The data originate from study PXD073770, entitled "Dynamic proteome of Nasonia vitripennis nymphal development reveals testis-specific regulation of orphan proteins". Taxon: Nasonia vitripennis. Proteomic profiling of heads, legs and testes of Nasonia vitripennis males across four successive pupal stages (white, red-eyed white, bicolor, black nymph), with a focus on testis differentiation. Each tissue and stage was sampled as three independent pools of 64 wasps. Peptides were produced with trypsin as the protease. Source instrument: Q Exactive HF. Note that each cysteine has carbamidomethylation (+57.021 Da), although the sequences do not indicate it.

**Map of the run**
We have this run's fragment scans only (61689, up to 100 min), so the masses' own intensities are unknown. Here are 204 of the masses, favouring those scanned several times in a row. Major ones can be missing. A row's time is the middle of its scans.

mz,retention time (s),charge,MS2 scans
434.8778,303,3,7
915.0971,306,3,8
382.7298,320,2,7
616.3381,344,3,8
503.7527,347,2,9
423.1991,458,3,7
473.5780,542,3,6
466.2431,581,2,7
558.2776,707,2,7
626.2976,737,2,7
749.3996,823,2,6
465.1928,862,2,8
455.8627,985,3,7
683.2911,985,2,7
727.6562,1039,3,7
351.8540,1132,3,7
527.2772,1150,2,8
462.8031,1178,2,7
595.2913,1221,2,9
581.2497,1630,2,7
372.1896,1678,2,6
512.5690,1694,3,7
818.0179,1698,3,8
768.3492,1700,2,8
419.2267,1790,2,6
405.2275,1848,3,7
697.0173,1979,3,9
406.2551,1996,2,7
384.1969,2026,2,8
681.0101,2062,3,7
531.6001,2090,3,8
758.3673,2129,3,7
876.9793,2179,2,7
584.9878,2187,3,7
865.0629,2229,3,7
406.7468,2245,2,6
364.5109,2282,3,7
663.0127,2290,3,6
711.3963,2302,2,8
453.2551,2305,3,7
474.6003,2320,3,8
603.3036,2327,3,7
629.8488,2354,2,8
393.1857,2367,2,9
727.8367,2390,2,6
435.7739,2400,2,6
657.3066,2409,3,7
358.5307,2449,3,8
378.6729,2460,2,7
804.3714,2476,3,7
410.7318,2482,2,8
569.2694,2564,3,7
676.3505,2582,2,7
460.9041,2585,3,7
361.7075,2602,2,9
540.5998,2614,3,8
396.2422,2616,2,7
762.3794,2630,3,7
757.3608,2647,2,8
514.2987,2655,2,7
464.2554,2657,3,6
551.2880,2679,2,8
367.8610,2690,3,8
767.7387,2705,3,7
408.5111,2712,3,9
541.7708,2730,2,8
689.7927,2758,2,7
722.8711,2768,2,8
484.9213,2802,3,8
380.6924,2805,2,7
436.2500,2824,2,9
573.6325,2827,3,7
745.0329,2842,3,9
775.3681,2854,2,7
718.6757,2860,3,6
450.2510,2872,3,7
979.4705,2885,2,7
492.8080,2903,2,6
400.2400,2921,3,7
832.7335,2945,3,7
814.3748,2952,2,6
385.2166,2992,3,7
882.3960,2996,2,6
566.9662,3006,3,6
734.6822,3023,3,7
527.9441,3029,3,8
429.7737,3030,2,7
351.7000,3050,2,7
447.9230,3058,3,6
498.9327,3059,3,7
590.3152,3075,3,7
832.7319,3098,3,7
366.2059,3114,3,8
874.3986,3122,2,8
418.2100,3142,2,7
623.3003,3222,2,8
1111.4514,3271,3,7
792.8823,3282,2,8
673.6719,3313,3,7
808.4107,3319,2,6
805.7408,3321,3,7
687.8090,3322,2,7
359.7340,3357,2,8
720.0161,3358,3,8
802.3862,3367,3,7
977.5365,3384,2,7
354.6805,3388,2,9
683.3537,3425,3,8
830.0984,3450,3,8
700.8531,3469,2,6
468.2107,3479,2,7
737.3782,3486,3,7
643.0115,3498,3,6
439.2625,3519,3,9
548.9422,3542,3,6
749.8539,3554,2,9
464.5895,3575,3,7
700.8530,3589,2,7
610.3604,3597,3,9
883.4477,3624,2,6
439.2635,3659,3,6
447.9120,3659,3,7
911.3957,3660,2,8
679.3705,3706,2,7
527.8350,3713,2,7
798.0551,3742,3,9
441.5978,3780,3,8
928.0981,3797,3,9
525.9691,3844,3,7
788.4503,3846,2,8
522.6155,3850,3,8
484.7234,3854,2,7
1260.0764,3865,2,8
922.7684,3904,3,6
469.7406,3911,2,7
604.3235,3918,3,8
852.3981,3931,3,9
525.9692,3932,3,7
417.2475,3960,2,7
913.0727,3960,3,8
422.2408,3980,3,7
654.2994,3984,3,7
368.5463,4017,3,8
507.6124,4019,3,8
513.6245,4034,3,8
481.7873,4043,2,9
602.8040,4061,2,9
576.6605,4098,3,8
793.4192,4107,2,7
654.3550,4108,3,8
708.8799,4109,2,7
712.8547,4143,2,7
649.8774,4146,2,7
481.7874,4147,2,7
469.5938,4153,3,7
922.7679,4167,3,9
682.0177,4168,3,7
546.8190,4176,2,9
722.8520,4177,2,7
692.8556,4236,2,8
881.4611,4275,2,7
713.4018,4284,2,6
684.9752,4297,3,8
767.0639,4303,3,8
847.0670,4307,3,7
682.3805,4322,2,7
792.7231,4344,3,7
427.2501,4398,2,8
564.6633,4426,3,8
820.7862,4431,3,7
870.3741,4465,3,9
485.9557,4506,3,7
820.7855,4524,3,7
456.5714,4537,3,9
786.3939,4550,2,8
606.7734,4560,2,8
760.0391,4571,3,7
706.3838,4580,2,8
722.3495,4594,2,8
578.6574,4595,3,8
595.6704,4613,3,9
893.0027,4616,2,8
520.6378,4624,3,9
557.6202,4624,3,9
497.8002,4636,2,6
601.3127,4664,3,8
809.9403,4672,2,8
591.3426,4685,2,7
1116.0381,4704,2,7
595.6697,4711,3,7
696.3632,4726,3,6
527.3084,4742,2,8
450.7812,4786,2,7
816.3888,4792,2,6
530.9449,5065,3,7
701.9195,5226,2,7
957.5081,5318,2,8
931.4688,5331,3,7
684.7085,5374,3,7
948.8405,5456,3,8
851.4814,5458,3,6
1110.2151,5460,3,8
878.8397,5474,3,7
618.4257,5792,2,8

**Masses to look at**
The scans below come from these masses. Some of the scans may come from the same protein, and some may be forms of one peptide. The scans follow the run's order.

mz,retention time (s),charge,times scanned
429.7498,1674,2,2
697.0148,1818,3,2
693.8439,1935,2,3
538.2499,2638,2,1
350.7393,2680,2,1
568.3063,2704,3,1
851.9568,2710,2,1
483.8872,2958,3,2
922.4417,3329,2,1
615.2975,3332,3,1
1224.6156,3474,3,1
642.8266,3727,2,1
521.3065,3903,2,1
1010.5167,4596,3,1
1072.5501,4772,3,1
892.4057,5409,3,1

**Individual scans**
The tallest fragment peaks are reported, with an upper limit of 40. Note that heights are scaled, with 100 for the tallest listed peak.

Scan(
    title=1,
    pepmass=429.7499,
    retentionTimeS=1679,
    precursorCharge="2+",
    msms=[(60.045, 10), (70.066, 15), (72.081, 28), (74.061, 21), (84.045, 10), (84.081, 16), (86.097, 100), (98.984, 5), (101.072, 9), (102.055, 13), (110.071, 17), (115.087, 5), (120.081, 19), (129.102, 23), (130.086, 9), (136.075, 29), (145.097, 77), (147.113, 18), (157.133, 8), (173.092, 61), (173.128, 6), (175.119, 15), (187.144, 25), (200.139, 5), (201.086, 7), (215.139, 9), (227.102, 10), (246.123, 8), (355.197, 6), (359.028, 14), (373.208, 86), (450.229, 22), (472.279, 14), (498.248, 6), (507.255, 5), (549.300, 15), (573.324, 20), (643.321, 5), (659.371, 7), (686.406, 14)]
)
Identified fragments: {"147.113": "y1 +K", "373.208": "y3 +PE", "472.279": "y4 +V", "573.324": "y5 +T", "686.406": "y6 +I", "173.092": "b2 +TA", "129.102": "y1-H2O", "130.086": "y1-NH3", "355.197": "y3-H2O", "74.061": "a1", "145.097": "a2", "187.144": "int IT-CO", "215.139": "int IT", "227.102": "int PE", "70.066": "imm P", "72.081": "imm V", "84.045": "imm E-H2O", "84.081": "imm K-NH3", "86.097": "imm L/I", "102.055": "imm E"}
Candidate sequences:
1. TAITVPEK, probability 99%

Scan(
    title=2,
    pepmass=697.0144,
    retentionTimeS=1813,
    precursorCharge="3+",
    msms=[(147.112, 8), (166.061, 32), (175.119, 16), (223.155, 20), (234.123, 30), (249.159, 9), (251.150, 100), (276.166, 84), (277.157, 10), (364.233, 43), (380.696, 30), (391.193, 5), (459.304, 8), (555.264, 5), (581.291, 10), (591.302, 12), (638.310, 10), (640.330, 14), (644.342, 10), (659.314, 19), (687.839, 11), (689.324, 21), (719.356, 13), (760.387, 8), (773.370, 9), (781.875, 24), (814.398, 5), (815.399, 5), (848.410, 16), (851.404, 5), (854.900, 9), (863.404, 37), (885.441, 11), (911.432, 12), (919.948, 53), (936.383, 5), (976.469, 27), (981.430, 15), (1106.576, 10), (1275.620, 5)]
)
Identified fragments: {"175.119": "y1 +R", "276.166": "y2 +T", "391.193": "y3 +D", "591.302": "y5 +SL", "719.356": "y6 +Q", "848.410": "y7 +E", "976.469": "y8 +Q", "581.291": "y10²⁺ +GK", "1275.620": "y11 +N", "638.310": "y11²⁺", "781.875": "y14²⁺ +SAE", "863.404": "y15²⁺ +Y", "919.948": "y16²⁺ +L", "659.314": "y17³⁺ +H", "251.150": "b2 +IH", "364.233": "b3 +L", "814.398": "b7", "773.370": "y14-NH3²⁺", "854.900": "y15-NH3²⁺", "911.432": "b8-NH3", "223.155": "a2", "815.399": "b7 iso1"}
Candidate sequences:
1. IHLYSAENGKQEQSLDTR, probability 99%

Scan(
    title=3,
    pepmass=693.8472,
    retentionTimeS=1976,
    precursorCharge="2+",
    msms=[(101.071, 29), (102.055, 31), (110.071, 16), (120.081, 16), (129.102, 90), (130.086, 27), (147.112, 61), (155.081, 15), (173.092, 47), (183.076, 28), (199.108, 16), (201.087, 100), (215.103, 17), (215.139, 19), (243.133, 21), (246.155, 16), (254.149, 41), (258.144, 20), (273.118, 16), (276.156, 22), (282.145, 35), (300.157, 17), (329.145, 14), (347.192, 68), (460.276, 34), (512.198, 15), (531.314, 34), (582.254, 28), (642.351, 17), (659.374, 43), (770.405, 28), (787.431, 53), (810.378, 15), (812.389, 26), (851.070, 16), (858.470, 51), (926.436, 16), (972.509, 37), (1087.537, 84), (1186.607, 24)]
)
Identified fragments: {"147.112": "y1 +K", "972.509": "y8", "1087.537": "y9 +D", "300.157": "b3 +IGE", "129.102": "y1-H2O", "130.086": "y1-NH3", "282.145": "b3-H2O", "254.149": "int VPG", "102.055": "imm E"}
Candidate sequences:
1. IGEDEKVPGEWK, probability 80%
2. IGEDEKVPGWEK, probability 10%

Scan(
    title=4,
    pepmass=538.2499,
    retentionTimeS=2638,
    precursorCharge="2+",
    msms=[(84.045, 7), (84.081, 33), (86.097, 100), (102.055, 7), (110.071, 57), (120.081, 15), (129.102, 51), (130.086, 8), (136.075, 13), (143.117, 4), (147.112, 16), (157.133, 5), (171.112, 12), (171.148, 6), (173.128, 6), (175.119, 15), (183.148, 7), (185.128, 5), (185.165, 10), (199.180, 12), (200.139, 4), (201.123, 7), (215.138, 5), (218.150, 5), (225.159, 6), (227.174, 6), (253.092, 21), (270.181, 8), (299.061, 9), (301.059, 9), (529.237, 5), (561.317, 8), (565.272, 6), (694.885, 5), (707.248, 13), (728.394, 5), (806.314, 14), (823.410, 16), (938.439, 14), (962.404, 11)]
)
Identified fragments: {"175.119": "y1 +R", "561.317": "y4 +LIC", "823.410": "y6 +FD", "938.439": "y7 +D", "253.092": "b2 +HD", "199.180": "int LI-CO", "227.174": "int LI", "86.097": "imm L/I", "110.071": "imm H", "120.081": "imm F"}
Candidate sequences:
1. HDFDLICR, probability 90%

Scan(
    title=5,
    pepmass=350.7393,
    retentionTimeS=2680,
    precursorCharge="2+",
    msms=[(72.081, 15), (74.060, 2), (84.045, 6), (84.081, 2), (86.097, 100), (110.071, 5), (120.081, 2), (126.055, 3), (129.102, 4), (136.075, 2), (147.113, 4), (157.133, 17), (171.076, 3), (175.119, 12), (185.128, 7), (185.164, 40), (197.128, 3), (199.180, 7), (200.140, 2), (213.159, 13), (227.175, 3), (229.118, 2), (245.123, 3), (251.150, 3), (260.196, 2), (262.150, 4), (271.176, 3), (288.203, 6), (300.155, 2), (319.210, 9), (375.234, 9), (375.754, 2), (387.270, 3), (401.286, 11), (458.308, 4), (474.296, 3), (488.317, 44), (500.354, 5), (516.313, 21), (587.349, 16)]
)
Identified fragments: nothing assigned
Candidate sequences: no reliable match

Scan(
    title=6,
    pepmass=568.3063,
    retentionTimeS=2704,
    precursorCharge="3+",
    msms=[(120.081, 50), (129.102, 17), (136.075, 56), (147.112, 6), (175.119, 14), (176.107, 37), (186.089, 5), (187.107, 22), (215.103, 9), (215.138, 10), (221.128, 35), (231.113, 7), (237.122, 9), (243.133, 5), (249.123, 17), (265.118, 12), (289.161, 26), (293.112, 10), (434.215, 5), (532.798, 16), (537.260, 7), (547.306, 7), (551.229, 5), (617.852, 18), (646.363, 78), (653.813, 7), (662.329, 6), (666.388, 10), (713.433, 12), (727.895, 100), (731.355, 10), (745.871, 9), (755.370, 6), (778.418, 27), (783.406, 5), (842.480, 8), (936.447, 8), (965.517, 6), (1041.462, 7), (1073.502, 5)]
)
Identified fragments: {"175.119": "y1 +R", "666.388": "y6", "532.798": "y10²⁺", "617.852": "y12²⁺ +GL", "646.363": "y13²⁺ +G", "727.895": "y14²⁺ +Y", "778.418": "y15²⁺ +T", "249.123": "b2 +FT", "231.113": "b2-H2O", "221.128": "a2", "237.122": "int TY-CO", "265.118": "int TY", "120.081": "imm F", "136.075": "imm Y"}
Candidate sequences:
1. FTYGGLNAGRPVTPPR, probability 90%

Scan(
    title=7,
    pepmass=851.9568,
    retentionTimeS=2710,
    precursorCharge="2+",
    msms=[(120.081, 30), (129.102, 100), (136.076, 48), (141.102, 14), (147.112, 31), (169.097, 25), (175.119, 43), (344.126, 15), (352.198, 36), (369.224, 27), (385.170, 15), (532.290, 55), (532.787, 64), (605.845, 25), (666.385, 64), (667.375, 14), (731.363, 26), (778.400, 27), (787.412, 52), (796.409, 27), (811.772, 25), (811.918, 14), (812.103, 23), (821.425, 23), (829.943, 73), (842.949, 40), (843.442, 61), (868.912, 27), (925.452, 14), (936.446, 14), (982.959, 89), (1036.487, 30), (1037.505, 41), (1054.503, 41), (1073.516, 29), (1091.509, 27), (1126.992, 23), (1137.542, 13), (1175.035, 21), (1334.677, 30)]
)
Identified fragments: {"175.119": "y1 +R", "369.224": "y3 +PP", "666.385": "y6 +PVT", "1037.505": "b10", "1334.677": "b13 +PVT", "352.198": "y3-NH3", "842.949": "precursor-H2O²⁺", "843.442": "precursor-NH3²⁺", "120.081": "imm F", "136.076": "imm Y"}
Candidate sequences:
1. FTYGGLNAGRPVTPPR, probability 60%
2. anything else, probability 40%

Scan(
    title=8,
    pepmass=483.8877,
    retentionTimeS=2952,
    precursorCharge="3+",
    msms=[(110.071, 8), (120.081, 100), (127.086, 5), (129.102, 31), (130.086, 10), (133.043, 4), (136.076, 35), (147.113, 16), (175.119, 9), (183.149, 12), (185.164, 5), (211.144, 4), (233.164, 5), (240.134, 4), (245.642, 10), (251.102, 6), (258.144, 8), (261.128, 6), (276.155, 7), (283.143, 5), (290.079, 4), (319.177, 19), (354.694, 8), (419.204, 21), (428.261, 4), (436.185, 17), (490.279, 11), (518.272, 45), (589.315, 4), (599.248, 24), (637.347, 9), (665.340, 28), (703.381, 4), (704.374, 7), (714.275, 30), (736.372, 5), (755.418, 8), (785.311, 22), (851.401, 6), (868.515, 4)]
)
Identified fragments: {"147.113": "y1 +K", "276.155": "y2 +E", "436.185": "y3 +C", "599.248": "y4 +Y", "714.275": "y5 +D", "785.311": "y6 +A", "419.204": "b3 +FRD", "518.272": "b4 +V", "665.340": "b5 +F", "736.372": "b6 +A", "851.401": "b7 +D", "129.102": "y1-H2O", "130.086": "y1-NH3", "258.144": "y2-H2O", "490.279": "a4", "637.347": "a5", "290.079": "int CE", "120.081": "imm F", "133.043": "imm C(cam)", "136.076": "imm Y"}
Candidate sequences:
1. FRDVFADYCEK, probability 99%

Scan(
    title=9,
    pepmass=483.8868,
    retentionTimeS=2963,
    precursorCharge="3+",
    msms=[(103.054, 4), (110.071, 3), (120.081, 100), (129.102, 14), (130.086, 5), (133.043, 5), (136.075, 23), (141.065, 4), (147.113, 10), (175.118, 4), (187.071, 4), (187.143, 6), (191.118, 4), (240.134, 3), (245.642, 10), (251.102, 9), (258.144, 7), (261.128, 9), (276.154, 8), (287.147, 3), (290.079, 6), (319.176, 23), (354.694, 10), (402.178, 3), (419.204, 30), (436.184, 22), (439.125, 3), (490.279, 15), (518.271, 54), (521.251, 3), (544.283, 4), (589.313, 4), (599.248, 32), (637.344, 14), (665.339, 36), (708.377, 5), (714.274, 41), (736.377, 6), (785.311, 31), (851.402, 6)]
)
Same precursor as scan 8 and at about the same time. Recurring here: that scan's b6, b7, y1, y2, y3, y4, y5 and y6.
Identified fragments: {"147.113": "y1 +K", "276.154": "y2 +E", "436.184": "y3 +C", "599.248": "y4 +Y", "714.274": "y5 +D", "785.311": "y6 +A", "419.204": "b3 +FRD", "518.271": "b4 +V", "665.339": "b5 +F", "736.377": "b6 +A", "851.402": "b7 +D", "129.102": "y1-H2O", "130.086": "y1-NH3", "258.144": "y2-H2O", "287.147": "b2-NH3", "402.178": "b3-NH3", "490.279": "a4", "637.344": "a5", "708.377": "a6", "187.071": "int AD", "290.079": "int CE", "439.125": "int DYC", "120.081": "imm F", "133.043": "imm C(cam)", "136.075": "imm Y"}
Candidate sequences:
1. FRDVFADYCEK, probability 99%

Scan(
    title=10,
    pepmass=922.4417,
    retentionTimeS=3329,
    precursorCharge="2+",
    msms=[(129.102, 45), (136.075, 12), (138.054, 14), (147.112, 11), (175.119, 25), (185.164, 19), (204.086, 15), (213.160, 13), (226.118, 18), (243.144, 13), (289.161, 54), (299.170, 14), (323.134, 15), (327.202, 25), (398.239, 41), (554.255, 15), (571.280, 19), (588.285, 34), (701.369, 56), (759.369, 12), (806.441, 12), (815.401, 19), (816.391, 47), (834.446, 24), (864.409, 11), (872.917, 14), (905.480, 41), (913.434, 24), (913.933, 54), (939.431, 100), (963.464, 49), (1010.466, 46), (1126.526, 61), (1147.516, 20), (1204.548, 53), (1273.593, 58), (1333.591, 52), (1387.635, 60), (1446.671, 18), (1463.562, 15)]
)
Identified fragments: {"175.119": "y1 +R", "289.161": "y2 +N", "588.285": "y5 +GQN", "701.369": "y6 +I", "816.391": "y7 +D", "963.464": "y8 +F", "1126.526": "y9 +Y", "1273.593": "y10 +F", "1387.635": "y11 +N", "571.280": "b5", "554.255": "b5-NH3", "1010.466": "b8-H2O", "913.434": "precursor-H2O²⁺", "913.933": "precursor-NH3²⁺", "243.144": "int NK", "299.170": "int IGQ", "136.075": "imm Y"}
Candidate sequences:
1. VDNKNFYFDIGQNNR, probability 99%
Looks chimeric with: VLNAIEGHAPFQYDNR, charge 2, m/z 922.46; its peaks: b2 213.160, b3 327.202, b4 398.239, b8 834.446, b9 905.480, y7 939.431, y10 1204.548, y11 1333.591, y12 1446.671

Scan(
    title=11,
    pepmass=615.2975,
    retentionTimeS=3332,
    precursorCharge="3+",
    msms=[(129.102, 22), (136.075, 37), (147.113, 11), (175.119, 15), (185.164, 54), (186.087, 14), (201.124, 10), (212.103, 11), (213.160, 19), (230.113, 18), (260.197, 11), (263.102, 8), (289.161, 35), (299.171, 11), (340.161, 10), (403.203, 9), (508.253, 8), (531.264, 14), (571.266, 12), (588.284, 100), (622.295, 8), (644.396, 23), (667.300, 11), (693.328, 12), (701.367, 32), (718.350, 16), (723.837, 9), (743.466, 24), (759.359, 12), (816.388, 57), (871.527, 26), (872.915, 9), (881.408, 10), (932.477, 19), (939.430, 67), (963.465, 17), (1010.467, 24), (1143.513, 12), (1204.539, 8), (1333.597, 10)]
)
The same neutral mass as scan 10, at another charge and at about the same time. Recurring here: scan 10's y1, y2, y5, y6, y7 and y8.
Identified fragments: {"175.119": "y1 +R", "289.161": "y2 +N", "403.203": "y3 +N", "531.264": "y4 +Q", "588.284": "y5 +G", "701.367": "y6 +I", "816.388": "y7 +D", "963.465": "y8 +F", "872.915": "y14²⁺", "718.350": "b6", "881.408": "b7 +Y", "1143.513": "b9 +FD", "571.266": "y5-NH3", "1010.467": "b8-H2O", "186.087": "int GQ", "263.102": "int FD", "299.171": "int IGQ", "136.075": "imm Y"}
Candidate sequences:
1. VDNKNFYFDIGQNNR, probability 99%

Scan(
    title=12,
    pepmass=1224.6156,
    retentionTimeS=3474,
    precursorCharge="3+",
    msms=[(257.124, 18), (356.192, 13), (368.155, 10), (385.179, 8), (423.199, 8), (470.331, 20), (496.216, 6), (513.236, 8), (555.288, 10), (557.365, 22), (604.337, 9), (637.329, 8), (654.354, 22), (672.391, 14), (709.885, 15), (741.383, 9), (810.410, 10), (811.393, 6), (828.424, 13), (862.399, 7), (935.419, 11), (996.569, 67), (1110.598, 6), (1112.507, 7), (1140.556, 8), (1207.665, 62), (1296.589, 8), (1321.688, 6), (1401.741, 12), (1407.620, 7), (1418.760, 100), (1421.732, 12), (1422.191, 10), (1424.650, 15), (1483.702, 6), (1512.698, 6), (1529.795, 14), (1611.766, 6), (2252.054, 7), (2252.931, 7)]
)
Identified fragments: {"470.331": "y4", "557.365": "y5 +S", "672.391": "y6 +D", "996.569": "y9 +PNL", "1207.665": "y11 +PN", "604.337": "y11²⁺", "1418.760": "y13 +PN", "709.885": "y13²⁺", "257.124": "b3 +AQG", "356.192": "b4 +V", "555.288": "b6 +AQ", "654.354": "b7 +V", "741.383": "b8 +S", "828.424": "b9 +S", "1140.556": "b13", "1483.702": "b16 +SQQ", "1611.766": "b17 +Q", "2252.054": "b22", "1401.741": "y13-NH3", "1529.795": "y14-NH3", "637.329": "b7-NH3", "810.410": "b9-H2O", "811.393": "b9-NH3", "385.179": "int QQQ", "423.199": "int PNPN", "513.236": "int QQQQ"}
Candidate sequences:
1. AQGVAQVSSPSGASQQQQQQQQPNPNPNLDSPLIK with an M+2 precursor, probability 85%
2. anything else, probability 15%

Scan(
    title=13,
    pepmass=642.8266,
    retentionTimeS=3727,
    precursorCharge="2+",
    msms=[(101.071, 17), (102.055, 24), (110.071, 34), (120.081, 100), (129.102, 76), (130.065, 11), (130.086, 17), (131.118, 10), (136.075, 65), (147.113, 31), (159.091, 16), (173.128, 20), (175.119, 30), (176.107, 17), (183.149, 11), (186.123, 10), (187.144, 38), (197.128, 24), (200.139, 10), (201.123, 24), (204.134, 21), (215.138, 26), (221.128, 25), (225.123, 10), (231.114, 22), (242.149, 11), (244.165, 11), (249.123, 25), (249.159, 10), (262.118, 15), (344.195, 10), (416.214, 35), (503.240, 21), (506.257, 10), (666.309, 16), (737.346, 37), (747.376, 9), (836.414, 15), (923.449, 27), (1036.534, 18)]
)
Identified fragments: {"147.113": "y1 +K", "204.134": "y2 +G", "416.214": "y4 +PD", "666.309": "y6 +YS", "737.346": "y7 +A", "836.414": "y8 +V", "923.449": "y9 +S", "1036.534": "y10 +L", "249.123": "b2 +FT", "129.102": "y1-H2O", "130.086": "y1-NH3", "186.123": "y2-H2O", "231.114": "b2-H2O", "344.195": "b3-H2O", "221.128": "a2", "173.128": "int LS-CO", "187.144": "int TL-CO", "197.128": "int TL-H2O", "201.123": "int LS", "215.138": "int TL", "120.081": "imm F", "136.075": "imm Y"}
Candidate sequences:
1. FTLSVAYSPDGK, probability 99%

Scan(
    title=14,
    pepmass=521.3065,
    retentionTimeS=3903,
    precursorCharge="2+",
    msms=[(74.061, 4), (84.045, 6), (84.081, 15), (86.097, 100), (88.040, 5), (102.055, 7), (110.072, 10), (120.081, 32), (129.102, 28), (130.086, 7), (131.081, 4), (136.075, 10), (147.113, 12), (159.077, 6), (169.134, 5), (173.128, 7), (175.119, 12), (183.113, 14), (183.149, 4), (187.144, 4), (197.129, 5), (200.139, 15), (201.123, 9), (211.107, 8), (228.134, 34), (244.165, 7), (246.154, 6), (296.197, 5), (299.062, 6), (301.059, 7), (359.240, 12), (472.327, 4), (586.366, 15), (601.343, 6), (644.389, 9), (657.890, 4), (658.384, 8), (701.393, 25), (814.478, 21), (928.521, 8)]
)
Identified fragments: {"175.119": "y1 +R", "246.154": "y2 +A", "359.240": "y3 +I", "472.327": "y4 +I", "586.366": "y5 +N", "701.393": "y6 +D", "814.478": "y7 +I", "928.521": "y8 +N", "228.134": "b2 +LN", "211.107": "b2-NH3", "200.139": "a2", "86.097": "imm L/I", "88.040": "imm D"}
Candidate sequences:
1. LNIDNIIAR, probability 99%

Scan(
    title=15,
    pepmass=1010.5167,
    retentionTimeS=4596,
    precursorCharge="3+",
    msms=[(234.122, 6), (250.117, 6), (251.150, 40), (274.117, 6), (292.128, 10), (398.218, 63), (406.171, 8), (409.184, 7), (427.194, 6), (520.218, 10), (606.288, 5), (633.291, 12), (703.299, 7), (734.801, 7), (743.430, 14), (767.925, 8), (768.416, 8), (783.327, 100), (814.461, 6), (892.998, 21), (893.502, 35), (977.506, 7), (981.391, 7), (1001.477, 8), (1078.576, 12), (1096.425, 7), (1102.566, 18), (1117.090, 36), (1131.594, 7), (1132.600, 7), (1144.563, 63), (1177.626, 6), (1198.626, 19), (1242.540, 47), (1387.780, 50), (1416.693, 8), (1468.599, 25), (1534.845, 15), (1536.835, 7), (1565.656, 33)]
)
Identified fragments: nothing assigned
Candidate sequences: unassigned

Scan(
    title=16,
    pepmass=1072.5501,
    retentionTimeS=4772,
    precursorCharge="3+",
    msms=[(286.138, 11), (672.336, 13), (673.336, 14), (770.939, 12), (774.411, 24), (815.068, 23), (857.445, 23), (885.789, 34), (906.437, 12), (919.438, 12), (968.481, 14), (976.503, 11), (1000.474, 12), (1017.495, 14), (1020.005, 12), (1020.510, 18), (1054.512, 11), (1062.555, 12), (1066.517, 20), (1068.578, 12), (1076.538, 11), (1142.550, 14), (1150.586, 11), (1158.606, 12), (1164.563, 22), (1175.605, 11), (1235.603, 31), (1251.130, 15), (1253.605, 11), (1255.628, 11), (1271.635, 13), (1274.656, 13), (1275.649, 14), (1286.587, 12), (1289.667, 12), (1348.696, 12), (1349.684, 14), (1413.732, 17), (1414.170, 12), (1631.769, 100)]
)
Identified fragments: nothing assigned
Candidate sequences: unassigned

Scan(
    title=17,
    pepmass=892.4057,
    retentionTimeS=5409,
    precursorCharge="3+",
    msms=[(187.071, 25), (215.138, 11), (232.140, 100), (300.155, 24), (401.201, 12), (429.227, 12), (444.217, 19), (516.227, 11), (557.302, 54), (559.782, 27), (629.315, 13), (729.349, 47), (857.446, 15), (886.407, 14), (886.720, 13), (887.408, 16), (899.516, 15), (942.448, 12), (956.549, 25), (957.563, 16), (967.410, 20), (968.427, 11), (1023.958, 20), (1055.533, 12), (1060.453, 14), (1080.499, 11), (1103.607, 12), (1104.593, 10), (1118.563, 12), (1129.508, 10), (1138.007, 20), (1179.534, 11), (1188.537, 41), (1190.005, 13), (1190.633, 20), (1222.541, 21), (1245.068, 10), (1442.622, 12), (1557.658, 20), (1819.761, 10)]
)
Identified fragments: {"232.140": "y2 +GR", "444.217": "y4 +PD", "557.302": "y5 +L", "729.349": "y7 +GD", "857.446": "y8 +K", "429.227": "y8²⁺", "1118.563": "y11 +GGF", "559.782": "y11²⁺", "967.410": "y18²⁺", "1023.958": "y19²⁺ +L", "1080.499": "y20²⁺ +L", "1138.007": "y21²⁺ +D", "1188.537": "y22²⁺ +T", "1245.068": "y23²⁺ +L", "187.071": "b2 +DA", "300.155": "b3 +L", "401.201": "b4 +T", "516.227": "b5 +D", "629.315": "b6 +L", "1442.622": "b13", "1557.658": "b14 +D", "1222.541": "b23²⁺", "1129.508": "y21-NH3²⁺", "1179.534": "y22-H2O²⁺", "886.407": "precursor-H2O³⁺", "886.720": "precursor-NH3³⁺", "215.138": "int LT"}
Candidate sequences:
1. DALTDLLEEFGTDDGGFKGDLPDGR + a sodium ion in place of a proton (+21.982 Da) (site open), probability 90%

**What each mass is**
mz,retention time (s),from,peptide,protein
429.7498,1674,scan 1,TAITVPEK,Transcriptional activator protein Pur-beta (A0A7M7H5A8)
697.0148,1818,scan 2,IHLYSAENGKQEQSLDTR,WD repeat-containing protein 61 (A0A7M7LMB8)
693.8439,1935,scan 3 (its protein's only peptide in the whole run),IGEDEKVPGEWK (uncertain),"Odorant receptor (A0A7M6USE8), if the peptide is right (rests on one peptide)"
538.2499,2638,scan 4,HDFDLICR,Serine/threonine-protein phosphatase (A0A7M7G476)
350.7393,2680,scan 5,no label,-
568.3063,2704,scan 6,FTYGGLNAGRPVTPPR,Serine/threonine-protein phosphatase (A0A7M7G476)
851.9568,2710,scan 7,FTYGGLNAGRPVTPPR (uncertain),"Serine/threonine-protein phosphatase (A0A7M7G476), if the peptide is right"
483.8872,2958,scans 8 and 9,FRDVFADYCEK,Transcriptional activator protein Pur-beta (A0A7M7H5A8)
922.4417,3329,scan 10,VDNKNFYFDIGQNNR,Transcriptional activator protein Pur-beta (A0A7M7H5A8)
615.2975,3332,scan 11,VDNKNFYFDIGQNNR,Transcriptional activator protein Pur-beta (A0A7M7H5A8)
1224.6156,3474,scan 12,AQGVAQVSSPSGASQQQQQQQQPNPNPNLDSPLIK with an M+2 precursor,Transcriptional activator protein Pur-beta (A0A7M7H5A8)
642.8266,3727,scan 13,FTLSVAYSPDGK,WD repeat-containing protein 61 (A0A7M7LMB8)
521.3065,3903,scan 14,LNIDNIIAR,Serine/threonine-protein phosphatase (A0A7M7G476)
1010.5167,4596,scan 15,no label,-
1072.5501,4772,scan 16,no label,-
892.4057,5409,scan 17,DALTDLLEEFGTDDGGFKGDLPDGR with a sodium ion in place of a proton (+21.982 Da) (unlocalised),Transcriptional activator protein Pur-beta (A0A7M7H5A8)

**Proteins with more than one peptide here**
- Scans 1, 8, 9, 10, 11, 12 and 17: 5 peptides of Transcriptional activator protein Pur-beta (100117729, A0A7M7H5A8). These scans cover residues 173-197, 201-215, 230-237, 242-252 and 294-328 of its 328 residues.
- Scans 2 and 13: 2 peptides of WD repeat-containing protein 61 (100113839, A0A7M7LMB8). These scans cover residues 147-164 and 168-179 of its 324 residues.
- Scans 4, 6 and 14: 3 peptides of Serine/threonine-protein phosphatase (100117237, A0A7M7G476). These scans cover residues 7-15, 239-246 and 304-319 of its 328 residues. Scan 7 may belong here too.